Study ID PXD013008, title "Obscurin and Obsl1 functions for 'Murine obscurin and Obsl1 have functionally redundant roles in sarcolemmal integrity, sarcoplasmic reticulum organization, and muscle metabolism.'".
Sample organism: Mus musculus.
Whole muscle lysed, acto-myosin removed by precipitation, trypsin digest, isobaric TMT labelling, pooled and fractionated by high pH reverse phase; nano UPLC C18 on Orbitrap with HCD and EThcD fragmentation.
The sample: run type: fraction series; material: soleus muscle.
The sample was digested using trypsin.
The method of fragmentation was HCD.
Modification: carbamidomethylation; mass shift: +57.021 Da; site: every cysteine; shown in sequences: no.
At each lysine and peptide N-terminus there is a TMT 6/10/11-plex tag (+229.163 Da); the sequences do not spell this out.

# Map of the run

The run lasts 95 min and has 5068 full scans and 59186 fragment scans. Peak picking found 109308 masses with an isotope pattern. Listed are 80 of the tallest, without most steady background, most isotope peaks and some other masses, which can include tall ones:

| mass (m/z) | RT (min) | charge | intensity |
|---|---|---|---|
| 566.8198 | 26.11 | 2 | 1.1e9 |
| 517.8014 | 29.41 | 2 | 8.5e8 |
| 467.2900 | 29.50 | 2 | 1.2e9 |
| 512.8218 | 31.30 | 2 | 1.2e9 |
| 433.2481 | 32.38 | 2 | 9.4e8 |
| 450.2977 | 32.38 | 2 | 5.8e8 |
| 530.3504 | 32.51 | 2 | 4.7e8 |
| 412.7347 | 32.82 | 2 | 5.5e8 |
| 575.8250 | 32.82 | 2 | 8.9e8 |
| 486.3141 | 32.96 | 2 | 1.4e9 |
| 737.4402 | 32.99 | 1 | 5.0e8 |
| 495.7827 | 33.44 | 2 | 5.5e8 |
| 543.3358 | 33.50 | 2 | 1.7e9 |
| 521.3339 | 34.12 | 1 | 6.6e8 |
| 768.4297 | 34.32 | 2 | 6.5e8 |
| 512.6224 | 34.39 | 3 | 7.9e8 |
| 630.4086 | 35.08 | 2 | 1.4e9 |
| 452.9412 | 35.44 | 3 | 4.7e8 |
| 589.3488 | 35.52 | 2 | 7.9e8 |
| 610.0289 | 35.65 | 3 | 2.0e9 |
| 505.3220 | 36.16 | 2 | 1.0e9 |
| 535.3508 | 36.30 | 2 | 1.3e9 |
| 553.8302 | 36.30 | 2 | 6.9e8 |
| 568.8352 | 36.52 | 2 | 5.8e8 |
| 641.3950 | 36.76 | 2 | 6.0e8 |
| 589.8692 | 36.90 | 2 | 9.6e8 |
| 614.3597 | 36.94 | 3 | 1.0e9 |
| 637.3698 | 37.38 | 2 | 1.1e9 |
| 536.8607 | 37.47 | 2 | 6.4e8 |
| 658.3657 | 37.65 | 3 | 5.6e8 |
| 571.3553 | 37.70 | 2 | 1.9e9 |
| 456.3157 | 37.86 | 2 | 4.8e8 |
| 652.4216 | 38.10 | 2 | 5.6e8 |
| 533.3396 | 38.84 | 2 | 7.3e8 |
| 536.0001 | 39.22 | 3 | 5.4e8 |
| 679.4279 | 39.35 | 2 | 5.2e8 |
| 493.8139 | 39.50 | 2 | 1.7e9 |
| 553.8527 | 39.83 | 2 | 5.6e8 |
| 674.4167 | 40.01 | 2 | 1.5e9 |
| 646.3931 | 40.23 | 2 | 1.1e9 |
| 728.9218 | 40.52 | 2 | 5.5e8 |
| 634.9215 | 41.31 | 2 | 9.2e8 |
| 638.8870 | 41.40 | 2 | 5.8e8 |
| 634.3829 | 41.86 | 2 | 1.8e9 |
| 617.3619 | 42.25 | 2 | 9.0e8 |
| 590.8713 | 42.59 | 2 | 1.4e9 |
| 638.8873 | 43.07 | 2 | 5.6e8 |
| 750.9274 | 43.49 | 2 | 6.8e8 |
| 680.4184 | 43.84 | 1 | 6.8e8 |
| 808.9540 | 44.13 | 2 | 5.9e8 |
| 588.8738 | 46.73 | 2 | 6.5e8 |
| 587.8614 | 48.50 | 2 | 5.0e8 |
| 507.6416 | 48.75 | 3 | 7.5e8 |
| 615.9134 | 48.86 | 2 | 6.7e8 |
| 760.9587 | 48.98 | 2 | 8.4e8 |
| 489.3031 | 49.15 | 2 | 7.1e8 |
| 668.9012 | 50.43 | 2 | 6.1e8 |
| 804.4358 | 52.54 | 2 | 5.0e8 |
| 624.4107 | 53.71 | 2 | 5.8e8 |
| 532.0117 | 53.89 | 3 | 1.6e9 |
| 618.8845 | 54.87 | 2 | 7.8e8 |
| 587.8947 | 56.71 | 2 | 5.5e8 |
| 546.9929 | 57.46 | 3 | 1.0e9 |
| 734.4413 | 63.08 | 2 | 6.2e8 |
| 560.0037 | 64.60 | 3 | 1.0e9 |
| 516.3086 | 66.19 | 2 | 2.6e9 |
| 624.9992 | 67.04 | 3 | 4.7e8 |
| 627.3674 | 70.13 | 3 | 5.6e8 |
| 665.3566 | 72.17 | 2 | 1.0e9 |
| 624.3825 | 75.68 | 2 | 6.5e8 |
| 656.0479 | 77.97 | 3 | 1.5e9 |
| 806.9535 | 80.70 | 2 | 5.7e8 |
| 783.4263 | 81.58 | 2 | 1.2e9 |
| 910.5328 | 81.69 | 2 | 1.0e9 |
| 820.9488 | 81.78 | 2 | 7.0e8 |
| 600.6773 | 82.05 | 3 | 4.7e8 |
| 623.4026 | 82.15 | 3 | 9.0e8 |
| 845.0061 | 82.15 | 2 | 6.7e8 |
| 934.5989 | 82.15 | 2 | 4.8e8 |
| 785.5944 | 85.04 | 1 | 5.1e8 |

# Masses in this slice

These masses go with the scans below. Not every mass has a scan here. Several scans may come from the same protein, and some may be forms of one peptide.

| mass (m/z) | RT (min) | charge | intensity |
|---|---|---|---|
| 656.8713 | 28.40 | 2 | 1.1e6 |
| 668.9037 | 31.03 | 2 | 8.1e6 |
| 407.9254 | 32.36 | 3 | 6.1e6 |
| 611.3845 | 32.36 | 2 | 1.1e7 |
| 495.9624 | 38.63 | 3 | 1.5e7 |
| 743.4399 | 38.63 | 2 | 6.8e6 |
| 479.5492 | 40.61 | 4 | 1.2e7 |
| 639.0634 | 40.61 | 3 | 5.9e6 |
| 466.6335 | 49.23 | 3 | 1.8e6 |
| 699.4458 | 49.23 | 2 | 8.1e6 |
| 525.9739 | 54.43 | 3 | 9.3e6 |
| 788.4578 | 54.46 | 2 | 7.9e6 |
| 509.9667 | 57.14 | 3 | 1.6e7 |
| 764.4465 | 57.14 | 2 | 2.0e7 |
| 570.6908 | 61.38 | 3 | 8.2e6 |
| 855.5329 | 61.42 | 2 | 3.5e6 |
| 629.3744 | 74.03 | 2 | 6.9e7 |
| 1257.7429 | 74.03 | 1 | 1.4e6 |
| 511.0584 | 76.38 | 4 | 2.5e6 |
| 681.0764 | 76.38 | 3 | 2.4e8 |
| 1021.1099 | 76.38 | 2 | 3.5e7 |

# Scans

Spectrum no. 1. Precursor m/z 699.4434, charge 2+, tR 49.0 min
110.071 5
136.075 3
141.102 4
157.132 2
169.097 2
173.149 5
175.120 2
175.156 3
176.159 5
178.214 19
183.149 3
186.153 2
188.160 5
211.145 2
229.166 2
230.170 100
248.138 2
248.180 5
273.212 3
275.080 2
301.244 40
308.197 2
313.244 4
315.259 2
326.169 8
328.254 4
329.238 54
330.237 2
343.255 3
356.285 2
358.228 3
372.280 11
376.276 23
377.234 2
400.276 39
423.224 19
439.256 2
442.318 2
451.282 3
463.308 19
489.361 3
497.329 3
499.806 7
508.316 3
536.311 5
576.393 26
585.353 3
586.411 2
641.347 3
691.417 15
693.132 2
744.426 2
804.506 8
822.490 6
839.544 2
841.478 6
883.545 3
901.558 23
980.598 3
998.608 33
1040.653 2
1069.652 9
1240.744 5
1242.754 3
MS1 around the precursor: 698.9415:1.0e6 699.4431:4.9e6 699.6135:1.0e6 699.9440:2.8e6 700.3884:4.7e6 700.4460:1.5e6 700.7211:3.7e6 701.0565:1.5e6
Peak labels: 230.170 whole tag; 329.238 b1; 301.244 a1; 400.276 b2; 998.608 y7; 576.393 y3; 376.276 y1; 901.558 y6; 463.308 y2; 423.224 internal PPLD; 691.417 y4; 372.280 a2; 1069.652 y8; 326.169 internal PLD; 804.506 y5; 499.806 y7++; 822.490 b6; 536.311 internal PPLDL; 141.102 internal AP-CO; 183.149 internal PL-CO; 451.282 y6++; 497.329 b3; 980.598 y7-H2O; 883.545 y6-H2O; 211.145 internal PL; 169.097 internal AP; 308.197 internal PPL; 439.256 internal PLDL
Rank 1: VAPPLDLSK (prob. 99%)

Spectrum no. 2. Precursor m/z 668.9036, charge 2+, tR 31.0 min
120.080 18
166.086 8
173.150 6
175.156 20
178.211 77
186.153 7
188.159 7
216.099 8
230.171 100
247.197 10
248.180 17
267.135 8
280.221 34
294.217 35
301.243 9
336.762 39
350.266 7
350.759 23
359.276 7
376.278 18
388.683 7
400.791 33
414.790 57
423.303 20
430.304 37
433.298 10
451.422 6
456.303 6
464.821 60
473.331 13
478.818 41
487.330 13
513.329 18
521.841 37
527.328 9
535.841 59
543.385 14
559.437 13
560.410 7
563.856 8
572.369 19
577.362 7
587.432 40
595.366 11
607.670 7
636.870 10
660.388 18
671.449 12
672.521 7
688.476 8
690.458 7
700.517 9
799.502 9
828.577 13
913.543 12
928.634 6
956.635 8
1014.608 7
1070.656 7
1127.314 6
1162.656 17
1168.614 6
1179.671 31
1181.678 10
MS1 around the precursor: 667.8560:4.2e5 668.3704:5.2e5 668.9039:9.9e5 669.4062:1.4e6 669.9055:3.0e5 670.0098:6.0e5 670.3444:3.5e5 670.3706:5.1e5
Peak labels: 230.171 whole tag; 535.841 b5++; 478.818 b4++; 587.432 b1; 120.080 immonium F; 660.388 parent-NH3++; 828.577 b3; 559.437 a1; 527.328 b5-NH3++; 700.517 b2; 956.635 b4; 267.135 y2; 166.086 y1; 1070.656 b5; 577.362 b6-H2O++; 672.521 a2; 928.634 a4
Rank 1: KIQQNTF (prob. 98%)

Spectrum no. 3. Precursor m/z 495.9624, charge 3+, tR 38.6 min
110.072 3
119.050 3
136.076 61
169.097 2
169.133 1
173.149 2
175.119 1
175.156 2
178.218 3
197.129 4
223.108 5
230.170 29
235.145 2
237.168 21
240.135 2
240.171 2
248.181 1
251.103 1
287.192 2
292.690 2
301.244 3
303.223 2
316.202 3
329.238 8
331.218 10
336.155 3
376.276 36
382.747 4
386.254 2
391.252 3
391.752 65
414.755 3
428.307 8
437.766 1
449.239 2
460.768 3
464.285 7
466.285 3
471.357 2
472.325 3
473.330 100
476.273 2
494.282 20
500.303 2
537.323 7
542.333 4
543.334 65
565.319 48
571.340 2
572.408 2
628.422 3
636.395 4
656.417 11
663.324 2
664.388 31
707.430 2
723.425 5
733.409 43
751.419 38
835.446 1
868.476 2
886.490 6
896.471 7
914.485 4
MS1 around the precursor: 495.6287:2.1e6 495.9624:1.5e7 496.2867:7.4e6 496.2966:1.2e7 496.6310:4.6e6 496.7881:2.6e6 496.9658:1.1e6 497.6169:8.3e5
Peak labels: 473.330 y2; 136.076 immonium Y; 565.319 b3; 733.409 b5-H2O; 751.419 b5; 376.276 y1; 664.388 b4; 230.170 whole tag; 237.168 y2++; 494.282 b2; 331.218 b1; 537.323 a3; 896.471 b6-H2O; 886.490 a6; 723.425 a5; 223.108 internal SY-CO; 636.395 a4; 914.485 b6; 197.129 internal VP; 466.285 a2; 476.273 b2-H2O; 303.223 a1; 449.239 internal VSYV; 169.133 internal VP-CO; 251.103 internal SY
Rank 1: TYAVSYVPK (prob. 99%)

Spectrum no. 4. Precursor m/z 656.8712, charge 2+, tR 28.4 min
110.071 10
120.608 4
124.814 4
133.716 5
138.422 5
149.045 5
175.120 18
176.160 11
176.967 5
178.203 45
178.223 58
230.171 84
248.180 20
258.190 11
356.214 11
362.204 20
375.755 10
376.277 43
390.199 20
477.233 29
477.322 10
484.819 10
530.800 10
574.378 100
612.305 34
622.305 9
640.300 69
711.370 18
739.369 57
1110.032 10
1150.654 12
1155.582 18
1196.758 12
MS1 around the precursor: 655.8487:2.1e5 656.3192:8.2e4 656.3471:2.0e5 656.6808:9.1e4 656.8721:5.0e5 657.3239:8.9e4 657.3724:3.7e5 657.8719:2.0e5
Peak labels: 574.378 y3; 230.171 whole tag; 640.300 b3; 739.369 b4; 376.277 y1; 612.305 a3; 477.233 b2; 390.199 b1; 362.204 a1; 711.370 a4; 477.322 y2
Rank 1: CSYVPTK (prob. 99%)

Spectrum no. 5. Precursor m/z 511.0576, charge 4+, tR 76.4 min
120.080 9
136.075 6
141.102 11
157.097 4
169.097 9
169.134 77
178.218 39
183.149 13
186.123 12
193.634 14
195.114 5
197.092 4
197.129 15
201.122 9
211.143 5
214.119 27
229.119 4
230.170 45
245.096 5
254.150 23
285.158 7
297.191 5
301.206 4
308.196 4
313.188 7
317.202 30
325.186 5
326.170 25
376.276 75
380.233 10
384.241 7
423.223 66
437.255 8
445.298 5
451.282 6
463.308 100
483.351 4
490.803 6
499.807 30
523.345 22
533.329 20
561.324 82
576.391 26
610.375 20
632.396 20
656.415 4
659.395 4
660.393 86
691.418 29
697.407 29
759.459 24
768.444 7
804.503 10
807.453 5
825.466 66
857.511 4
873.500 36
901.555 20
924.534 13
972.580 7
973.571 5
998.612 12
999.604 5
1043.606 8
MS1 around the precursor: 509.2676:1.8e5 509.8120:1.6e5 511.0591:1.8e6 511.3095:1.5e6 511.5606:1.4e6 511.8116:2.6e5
Against scan 1, this peptide measures about 643.33 Da heavier. Recurring here: scan 1's y2, y3, y4, y5, y6, y6++, y7 and y7++. Shifted by that mass: scan 1's b1 to 972.580 (b7 here), b2 to 1043.606 (b8 here).
Peak labels: 463.308 y2; 660.393 b4; 561.324 b3; 376.276 y1; 423.223 internal PPLD; 230.170 whole tag; 873.500 b6; 499.807 y7++; 317.202 b1; 691.418 y4; 214.119 internal VN; 576.391 y3; 326.170 internal PLD; 759.459 b5; 533.329 a3; 632.396 a4; 901.555 y6; 183.149 internal PL-CO; 998.612 y7; 186.123 internal VN-CO; 141.102 internal AP-CO; 804.503 y5; 201.122 internal LS; 120.080 immonium F; 169.097 internal AP; 1043.606 b8; 313.188 internal VVN; 972.580 b7; 285.158 internal NVA; 451.282 y6++; 490.803 y7-H2O++; 211.143 internal PL; 195.114 internal PP; 445.298 y2-H2O; 308.196 internal PPL; 229.119 internal LD
Rank 1: SPFVVNVAPPLDLSK (prob. 99%)

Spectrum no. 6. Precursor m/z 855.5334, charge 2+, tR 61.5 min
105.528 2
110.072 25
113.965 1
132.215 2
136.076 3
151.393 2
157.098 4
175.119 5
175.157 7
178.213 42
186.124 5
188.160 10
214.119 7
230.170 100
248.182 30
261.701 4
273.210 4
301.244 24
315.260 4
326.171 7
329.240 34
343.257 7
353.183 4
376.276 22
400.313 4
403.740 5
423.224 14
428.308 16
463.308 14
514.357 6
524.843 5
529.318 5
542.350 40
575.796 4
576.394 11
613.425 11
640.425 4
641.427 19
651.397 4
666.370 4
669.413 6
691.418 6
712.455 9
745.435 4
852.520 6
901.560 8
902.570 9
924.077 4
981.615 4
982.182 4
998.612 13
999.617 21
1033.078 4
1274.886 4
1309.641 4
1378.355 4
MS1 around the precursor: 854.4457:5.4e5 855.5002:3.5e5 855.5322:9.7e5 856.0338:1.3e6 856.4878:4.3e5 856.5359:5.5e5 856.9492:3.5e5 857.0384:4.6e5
Against scan 1, the neutral mass is about 312.18 Da heavier. Shared peaks include scan 1's b1, y1, y2, y3, y4, y6 and y7. Moved by the same mass: that scan's b2 to 712.455 (b5 here).
Peak labels: 230.170 whole tag; 542.350 b3; 329.240 b1; 301.244 a1; 376.276 y1; 641.427 b4; 428.308 b2; 423.224 internal PPLD; 463.308 y2; 998.612 y7; 576.394 y3; 613.425 a4; 712.455 b5; 901.560 y6; 326.171 internal PLD; 514.357 a3; 691.418 y4; 400.313 a2
Rank 1: VVNVAPPLDLSK (prob. 99%)

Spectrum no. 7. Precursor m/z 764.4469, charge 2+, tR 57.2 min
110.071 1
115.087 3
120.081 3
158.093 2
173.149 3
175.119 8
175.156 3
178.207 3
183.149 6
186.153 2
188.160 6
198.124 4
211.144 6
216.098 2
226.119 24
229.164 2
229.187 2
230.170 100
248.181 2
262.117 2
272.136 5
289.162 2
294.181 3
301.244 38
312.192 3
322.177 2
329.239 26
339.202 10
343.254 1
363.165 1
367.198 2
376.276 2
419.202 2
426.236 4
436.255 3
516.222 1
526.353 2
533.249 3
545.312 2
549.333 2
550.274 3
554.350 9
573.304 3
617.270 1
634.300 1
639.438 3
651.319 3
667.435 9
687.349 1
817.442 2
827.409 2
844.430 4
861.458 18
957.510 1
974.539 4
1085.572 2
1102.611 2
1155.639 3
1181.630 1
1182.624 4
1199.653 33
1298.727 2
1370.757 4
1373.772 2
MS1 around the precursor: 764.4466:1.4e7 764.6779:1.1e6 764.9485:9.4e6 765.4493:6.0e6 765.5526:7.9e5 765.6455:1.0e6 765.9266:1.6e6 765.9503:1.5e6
Peak labels: 230.170 whole tag; 301.244 a1; 1199.653 y10; 329.239 b1; 226.119 internal PQ; 861.458 y7; 339.202 internal PQL; 554.350 b3; 667.435 b4; 175.119 y1; 183.149 internal LP-CO; 211.144 internal LP; 272.136 y2-NH3; 198.124 internal PQ-CO; 974.539 y8; 426.236 internal PITN; 1182.624 y10-NH3; 844.430 y7-NH3; 312.192 internal PIT; 651.319 y5; 436.255 internal PQLP; 120.081 immonium F; 294.181 internal PIT-H2O; 533.249 y4-NH3; 639.438 a4; 573.304 internal PITNF; 550.274 y4; 158.093 y1-NH3; 262.117 internal NF; 526.353 a3; 289.162 y2; 419.202 y3-NH3; 1102.611 y9; 216.098 internal TN; 1085.572 y9-NH3; 363.165 internal TNF; 634.300 y5-NH3; 687.349 internal PITNFN; 957.510 y8-NH3
Rank 1: VPQLPITNFNR (prob. 99%)

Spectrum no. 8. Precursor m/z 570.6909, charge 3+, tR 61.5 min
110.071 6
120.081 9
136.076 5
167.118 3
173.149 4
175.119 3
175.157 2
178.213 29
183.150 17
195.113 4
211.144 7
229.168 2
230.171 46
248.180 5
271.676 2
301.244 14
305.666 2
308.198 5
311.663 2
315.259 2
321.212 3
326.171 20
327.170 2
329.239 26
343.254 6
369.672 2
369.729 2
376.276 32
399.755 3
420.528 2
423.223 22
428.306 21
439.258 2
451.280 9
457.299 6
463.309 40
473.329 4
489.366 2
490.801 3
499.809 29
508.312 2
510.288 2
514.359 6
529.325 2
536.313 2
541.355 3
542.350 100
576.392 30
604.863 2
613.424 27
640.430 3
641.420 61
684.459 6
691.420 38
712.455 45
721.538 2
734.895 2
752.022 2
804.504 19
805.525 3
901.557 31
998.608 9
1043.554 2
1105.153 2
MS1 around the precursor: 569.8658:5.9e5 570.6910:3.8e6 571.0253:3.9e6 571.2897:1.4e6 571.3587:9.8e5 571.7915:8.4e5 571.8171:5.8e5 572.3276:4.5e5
Same neutral mass as scan 6, at another charge and at about the same time. The peaks in common include scan 6's b4, b5, y1, y2, y3, y4, y6 and y7.
Peak labels: 542.350 b3; 641.420 b4; 230.171 whole tag; 712.455 b5; 463.309 y2; 691.420 y4; 376.276 y1; 901.557 y6; 576.392 y3; 499.809 y7++; 613.424 a4; 329.239 b1; 423.223 internal PPLD; 428.306 b2; 326.171 internal PLD; 804.504 y5; 183.150 internal PL-CO; 301.244 a1; 998.608 y7; 451.280 y6++; 211.144 internal PL; 514.359 a3; 684.459 a5; 308.198 internal PPL; 195.113 internal PP; 167.118 internal PP-CO; 490.801 y7-H2O++; 439.258 internal PLDL
Rank 1: VVNVAPPLDLSK (prob. 99%)

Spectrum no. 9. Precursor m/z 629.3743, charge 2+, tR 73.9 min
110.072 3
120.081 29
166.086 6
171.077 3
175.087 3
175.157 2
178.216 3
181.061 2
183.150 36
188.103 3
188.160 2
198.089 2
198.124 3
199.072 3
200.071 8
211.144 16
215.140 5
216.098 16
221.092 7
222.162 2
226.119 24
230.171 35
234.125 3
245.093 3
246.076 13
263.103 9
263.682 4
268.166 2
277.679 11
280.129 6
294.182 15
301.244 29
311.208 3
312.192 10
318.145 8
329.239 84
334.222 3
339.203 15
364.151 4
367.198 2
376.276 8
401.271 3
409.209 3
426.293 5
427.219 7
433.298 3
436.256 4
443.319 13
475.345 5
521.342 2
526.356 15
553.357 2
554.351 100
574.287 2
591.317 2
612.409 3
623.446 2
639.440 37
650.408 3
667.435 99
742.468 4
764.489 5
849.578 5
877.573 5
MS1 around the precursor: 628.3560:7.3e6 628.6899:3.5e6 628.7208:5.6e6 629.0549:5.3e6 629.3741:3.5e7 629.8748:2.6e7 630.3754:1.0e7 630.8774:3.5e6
Relative to scan 7, this peptide measures about 270.15 Da lighter. Shared peaks include scan 7's b1, b3 and b4. Shifted by that mass: scan 7's y4 to 280.129 (y2 here), y7 to 591.317 (y5 here).
Peak labels: 554.351 b3; 667.435 b4; 329.239 b1; 639.440 a4; 183.150 internal LP-CO; 230.171 whole tag; 120.081 immonium F; 301.244 a1; 226.119 internal PQ; 216.098 internal TN; 211.144 internal LP; 339.203 internal PQL; 294.182 internal PIT-H2O; 526.356 a3; 312.192 internal PIT; 263.103 y2-NH3; 166.086 y1; 280.129 y2; 877.573 b6; 849.578 a6; 426.293 b2; 215.140 internal IT; 764.489 b5; 436.256 internal PQLP; 364.151 y3-NH3; 188.103 internal TN-CO; 650.408 b4-NH3; 198.124 internal PQ-CO; 591.317 y5; 198.089 internal TN-H2O; 574.287 y5-NH3
Rank 1: VPQLPITNF (prob. 99%)

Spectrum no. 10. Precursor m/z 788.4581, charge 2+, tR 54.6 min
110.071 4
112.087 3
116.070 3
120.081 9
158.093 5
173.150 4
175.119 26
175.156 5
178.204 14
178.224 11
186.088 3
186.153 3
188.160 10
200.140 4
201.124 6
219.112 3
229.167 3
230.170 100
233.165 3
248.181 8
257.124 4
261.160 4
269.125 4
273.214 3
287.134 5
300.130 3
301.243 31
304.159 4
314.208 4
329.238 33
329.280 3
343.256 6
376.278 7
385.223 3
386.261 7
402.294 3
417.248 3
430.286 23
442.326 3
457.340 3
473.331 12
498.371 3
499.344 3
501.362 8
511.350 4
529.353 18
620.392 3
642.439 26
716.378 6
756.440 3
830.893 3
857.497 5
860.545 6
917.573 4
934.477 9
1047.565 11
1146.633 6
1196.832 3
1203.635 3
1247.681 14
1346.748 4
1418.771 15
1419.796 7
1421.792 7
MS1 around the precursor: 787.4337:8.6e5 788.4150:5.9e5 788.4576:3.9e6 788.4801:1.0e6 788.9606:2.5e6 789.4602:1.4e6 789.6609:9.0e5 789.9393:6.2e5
Peak labels: 230.170 whole tag; 329.238 b1; 301.243 a1; 175.119 y1; 642.439 b4; 430.286 b2; 529.353 b3; 1247.681 y11; 1047.565 y9; 120.081 immonium F; 934.477 y8; 501.362 a3; 860.545 b6; 1146.633 y10; 716.378 y6; 201.124 internal TV; 287.134 y2-NH3; 158.093 y1-NH3; 304.159 y2; 314.208 internal TVL; 257.124 internal AGQ; 917.573 b7; 511.350 b3-H2O; 261.160 internal LF; 300.130 internal GQN; 417.248 y3; 186.088 internal GQ; 233.165 internal LF-CO; 112.087 immonium R-NH3; 402.294 a2; 219.112 internal FA
Rank 1: VTVLFAGQNIER (prob. 99%)

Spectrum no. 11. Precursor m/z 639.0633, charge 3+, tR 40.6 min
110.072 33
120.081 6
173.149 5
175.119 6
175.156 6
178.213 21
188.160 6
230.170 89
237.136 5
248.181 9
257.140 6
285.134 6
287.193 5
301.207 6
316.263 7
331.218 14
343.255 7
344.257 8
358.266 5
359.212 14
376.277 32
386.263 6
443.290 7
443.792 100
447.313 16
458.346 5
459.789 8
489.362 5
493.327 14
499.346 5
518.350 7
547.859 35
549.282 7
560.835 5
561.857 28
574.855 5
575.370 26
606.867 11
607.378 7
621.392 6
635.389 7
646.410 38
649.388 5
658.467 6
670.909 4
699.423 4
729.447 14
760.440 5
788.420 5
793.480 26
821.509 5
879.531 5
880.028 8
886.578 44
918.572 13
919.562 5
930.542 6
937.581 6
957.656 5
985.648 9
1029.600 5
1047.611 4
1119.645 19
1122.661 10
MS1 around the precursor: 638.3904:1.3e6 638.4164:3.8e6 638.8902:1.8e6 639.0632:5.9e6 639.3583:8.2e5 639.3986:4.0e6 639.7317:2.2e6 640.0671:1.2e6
Peak labels: 443.792 b4++; 230.170 whole tag; 886.578 b4; 646.410 y5; 110.072 immonium H; 376.277 y1; 561.857 b6++; 575.370 y4; 793.480 y6; 447.313 y2; 493.327 b5++; 985.648 b5; 518.350 y3; 635.389 b7++; 285.134 internal HF; 120.081 immonium F; 257.140 internal HF-CO; 658.467 b2; 301.207 b1; 930.542 y7; 237.136 internal VH; 1029.600 y8; 358.266 y1-H2O; 957.656 a5; 670.909 b8++; 699.423 b9++
Rank 1: AKLDVHFAGAAK (prob. 99%)

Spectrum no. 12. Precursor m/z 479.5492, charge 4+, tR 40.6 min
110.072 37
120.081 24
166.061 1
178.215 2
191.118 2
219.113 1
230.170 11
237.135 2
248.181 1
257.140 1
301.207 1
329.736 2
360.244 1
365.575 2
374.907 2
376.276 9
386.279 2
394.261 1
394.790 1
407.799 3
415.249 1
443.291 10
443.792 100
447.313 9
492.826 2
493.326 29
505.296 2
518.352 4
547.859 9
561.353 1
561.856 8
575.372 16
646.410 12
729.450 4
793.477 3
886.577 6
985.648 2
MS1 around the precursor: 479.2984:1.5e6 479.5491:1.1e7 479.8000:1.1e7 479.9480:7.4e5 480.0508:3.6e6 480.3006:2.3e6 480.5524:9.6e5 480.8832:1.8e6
Same neutral mass as scan 11, in a different charge state and at about the same time. Shared peaks include scan 11's b5++, b6++, y1, y2, y3, y4, y5 and y6.
Peak labels: 443.792 b4++; 110.072 immonium H; 493.326 b5++; 120.081 immonium F; 575.372 y4; 646.410 y5; 230.170 whole tag; 376.276 y1; 447.313 y2; 561.856 b6++; 886.577 b4; 518.352 y3; 793.477 y6; 386.279 b3++; 191.118 internal FA-CO; 985.648 b5; 329.736 b2++; 374.907 b6+++; 237.135 internal VH; 219.113 internal FA; 301.207 b1
Rank 1: AKLDVHFAGAAK (prob. 99%)

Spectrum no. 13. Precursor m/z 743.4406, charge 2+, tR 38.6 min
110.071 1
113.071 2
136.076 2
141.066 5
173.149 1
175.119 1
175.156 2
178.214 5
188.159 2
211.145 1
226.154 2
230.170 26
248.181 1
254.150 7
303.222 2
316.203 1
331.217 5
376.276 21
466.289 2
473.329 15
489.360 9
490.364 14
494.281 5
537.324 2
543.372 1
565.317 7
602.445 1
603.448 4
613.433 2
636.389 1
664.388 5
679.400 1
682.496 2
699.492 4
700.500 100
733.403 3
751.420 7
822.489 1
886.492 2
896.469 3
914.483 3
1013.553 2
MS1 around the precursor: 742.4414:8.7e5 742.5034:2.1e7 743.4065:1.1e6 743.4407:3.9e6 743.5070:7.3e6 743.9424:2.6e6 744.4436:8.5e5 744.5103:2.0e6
The same neutral mass as scan 3, in a different charge state and at about the same time. Shared peaks include scan 3's b1, b2, b3, b4, b5, b6, y1 and y2.
Peak labels: 230.170 whole tag; 376.276 y1; 473.329 y2; 565.317 b3; 751.420 b5; 494.281 b2; 331.217 b1; 664.388 b4; 896.469 b6-H2O; 733.403 b5-H2O; 914.483 b6; 136.076 immonium Y; 466.289 a2; 886.492 a6; 537.324 a3; 1013.553 b7; 303.222 a1; 822.489 y5; 636.389 a4
Rank 1: TYAVSYVPK (prob. 99%)

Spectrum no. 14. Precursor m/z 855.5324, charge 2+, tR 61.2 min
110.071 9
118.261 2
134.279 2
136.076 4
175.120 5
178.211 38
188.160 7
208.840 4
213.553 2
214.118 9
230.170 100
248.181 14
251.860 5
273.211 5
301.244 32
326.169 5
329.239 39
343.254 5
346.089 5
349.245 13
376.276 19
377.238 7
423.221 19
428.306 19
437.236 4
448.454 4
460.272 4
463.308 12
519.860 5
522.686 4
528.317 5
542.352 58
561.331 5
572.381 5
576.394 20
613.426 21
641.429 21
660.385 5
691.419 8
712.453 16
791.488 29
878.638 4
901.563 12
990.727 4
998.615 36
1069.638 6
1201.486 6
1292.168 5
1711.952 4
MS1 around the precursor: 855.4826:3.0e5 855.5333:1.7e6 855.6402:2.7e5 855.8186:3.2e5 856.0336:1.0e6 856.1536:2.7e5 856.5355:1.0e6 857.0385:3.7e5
The same neutral mass as scan 8, at another charge and at about the same time. Recurring here: scan 8's b4, b5, y1, y2, y3, y4, y6 and y7.
Peak labels: 230.170 whole tag; 542.352 b3; 329.239 b1; 998.615 y7; 301.244 a1; 791.488 b6-H2O; 613.426 a4; 641.429 b4; 576.394 y3; 428.306 b2; 423.221 internal PPLD; 376.276 y1; 712.453 b5; 901.563 y6; 463.308 y2; 214.118 internal VN; 691.419 y4; 1069.638 y8; 326.169 internal PLD
Rank 1: VVNVAPPLDLSK (prob. 99%)

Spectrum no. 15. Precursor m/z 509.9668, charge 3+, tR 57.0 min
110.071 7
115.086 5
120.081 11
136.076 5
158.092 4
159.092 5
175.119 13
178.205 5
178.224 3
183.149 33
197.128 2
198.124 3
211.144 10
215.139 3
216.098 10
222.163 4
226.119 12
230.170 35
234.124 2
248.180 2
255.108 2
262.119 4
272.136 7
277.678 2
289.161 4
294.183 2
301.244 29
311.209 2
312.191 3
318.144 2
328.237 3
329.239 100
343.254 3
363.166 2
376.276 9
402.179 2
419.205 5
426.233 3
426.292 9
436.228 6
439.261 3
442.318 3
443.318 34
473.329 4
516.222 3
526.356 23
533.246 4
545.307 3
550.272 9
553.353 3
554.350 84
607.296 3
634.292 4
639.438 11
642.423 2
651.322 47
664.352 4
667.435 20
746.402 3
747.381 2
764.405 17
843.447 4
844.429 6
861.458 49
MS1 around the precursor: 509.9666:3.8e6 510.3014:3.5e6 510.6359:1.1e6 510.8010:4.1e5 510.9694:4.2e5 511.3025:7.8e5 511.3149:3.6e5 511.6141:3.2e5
Same neutral mass as scan 7, in a different charge state and at about the same time. The peaks in common include that scan's b1, b3, b4, y1, y2, y4, y5 and y7.
Peak labels: 329.239 b1; 554.350 b3; 861.458 y7; 651.322 y5; 230.170 whole tag; 183.149 internal LP-CO; 301.244 a1; 526.356 a3; 667.435 b4; 764.405 y6; 175.119 y1; 226.119 internal PQ; 639.438 a4; 120.081 immonium F; 216.098 internal TN; 211.144 internal LP; 426.292 b2; 550.272 y4; 272.136 y2-NH3; 436.228 y3; 844.429 y7-NH3; 419.205 y3-NH3; 634.292 y5-NH3; 533.246 y4-NH3; 262.119 internal NF; 289.161 y2; 158.092 y1-NH3; 843.447 y7-H2O; 312.191 internal PIT; 426.233 internal PITN; 198.124 internal PQ-CO; 215.139 internal IT; 234.124 internal NF-CO; 747.381 y6-NH3; 294.183 internal PIT-H2O; 363.166 internal TNF; 197.128 internal IT-H2O
Rank 1: VPQLPITNFNR (prob. 99%)

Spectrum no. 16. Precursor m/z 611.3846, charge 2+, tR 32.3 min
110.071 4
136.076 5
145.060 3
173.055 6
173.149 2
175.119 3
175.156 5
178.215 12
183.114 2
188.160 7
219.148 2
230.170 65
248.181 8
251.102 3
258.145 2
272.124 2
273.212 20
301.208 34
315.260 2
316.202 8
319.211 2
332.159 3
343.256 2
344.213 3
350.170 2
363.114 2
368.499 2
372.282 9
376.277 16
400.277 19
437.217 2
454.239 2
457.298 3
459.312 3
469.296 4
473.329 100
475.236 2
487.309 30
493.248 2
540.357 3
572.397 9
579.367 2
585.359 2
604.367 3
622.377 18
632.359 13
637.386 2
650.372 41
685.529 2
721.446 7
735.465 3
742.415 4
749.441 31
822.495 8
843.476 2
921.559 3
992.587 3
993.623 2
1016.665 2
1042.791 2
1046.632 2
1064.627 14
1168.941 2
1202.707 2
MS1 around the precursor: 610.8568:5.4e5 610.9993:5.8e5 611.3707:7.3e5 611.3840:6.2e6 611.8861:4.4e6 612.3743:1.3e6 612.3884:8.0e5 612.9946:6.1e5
Relative to scan 3, the neutral mass is about 264.11 Da lighter. The peaks in common include scan 3's y1 and y2. Moved by the same mass: that scan's b3 to 301.208 (b1 here), b4 to 400.277 (b2 here), b5 to 487.309 (b3 here), b6 to 650.372 (b4 here).
Peak labels: 473.329 y2; 230.170 whole tag; 650.372 b4; 301.208 b1; 749.441 b5; 487.309 b3; 273.212 a1; 400.277 b2; 622.377 a4; 376.277 y1; 632.359 b4-H2O; 372.282 a2; 572.397 y3; 822.495 y5; 721.446 a5; 136.076 immonium Y; 469.296 b3-H2O; 735.465 y4; 332.159 internal VSY-H2O; 921.559 y6; 459.312 a3; 251.102 internal SY; 350.170 internal VSY
Rank 1: AVSYVPK (prob. 99%)

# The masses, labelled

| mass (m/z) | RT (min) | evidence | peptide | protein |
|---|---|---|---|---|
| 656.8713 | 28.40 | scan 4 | CSYVPTK | Flnc |
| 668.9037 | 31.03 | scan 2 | KIQQNTF | Flnc (or a close relative) |
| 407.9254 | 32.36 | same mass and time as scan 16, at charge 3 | AVSYVPK | Flnc |
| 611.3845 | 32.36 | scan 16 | AVSYVPK | Flnc |
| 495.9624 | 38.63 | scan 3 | TYAVSYVPK | Flnc |
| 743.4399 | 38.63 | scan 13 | TYAVSYVPK | Flnc |
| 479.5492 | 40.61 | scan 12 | AKLDVHFAGAAK | Flnc |
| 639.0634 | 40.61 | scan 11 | AKLDVHFAGAAK | Flnc |
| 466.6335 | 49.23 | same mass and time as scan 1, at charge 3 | VAPPLDLSK | Flnc |
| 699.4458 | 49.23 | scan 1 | VAPPLDLSK | Flnc |
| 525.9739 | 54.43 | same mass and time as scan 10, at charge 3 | VTVLFAGQNIER | Flnc |
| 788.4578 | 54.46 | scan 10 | VTVLFAGQNIER | Flnc |
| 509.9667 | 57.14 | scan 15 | VPQLPITNFNR | Flnc |
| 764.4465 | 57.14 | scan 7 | VPQLPITNFNR | Flnc |
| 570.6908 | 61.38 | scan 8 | VVNVAPPLDLSK | Flnc |
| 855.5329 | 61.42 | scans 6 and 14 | VVNVAPPLDLSK | Flnc |
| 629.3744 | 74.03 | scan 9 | VPQLPITNF | Flnc |
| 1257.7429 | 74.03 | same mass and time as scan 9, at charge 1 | VPQLPITNF | Flnc |
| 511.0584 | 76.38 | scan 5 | SPFVVNVAPPLDLSK | Flnc |
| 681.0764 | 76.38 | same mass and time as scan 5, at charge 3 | SPFVVNVAPPLDLSK | Flnc |
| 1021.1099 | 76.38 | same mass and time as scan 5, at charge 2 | SPFVVNVAPPLDLSK | Flnc |

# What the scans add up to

- Scans 1, 2, 3, 4, 5, 6, 7, 8, 9, 10, 11, 12, 13, 14, 15 and 16: 11 peptides of Filamin-C (Flnc, Q8VHX6). These scans cover residues 37-43, 174-184, 336-344, 351-362, 729-735, 901-912 and 955-969 of its 2726 residues. 1 of the peptides could also come from a close relative.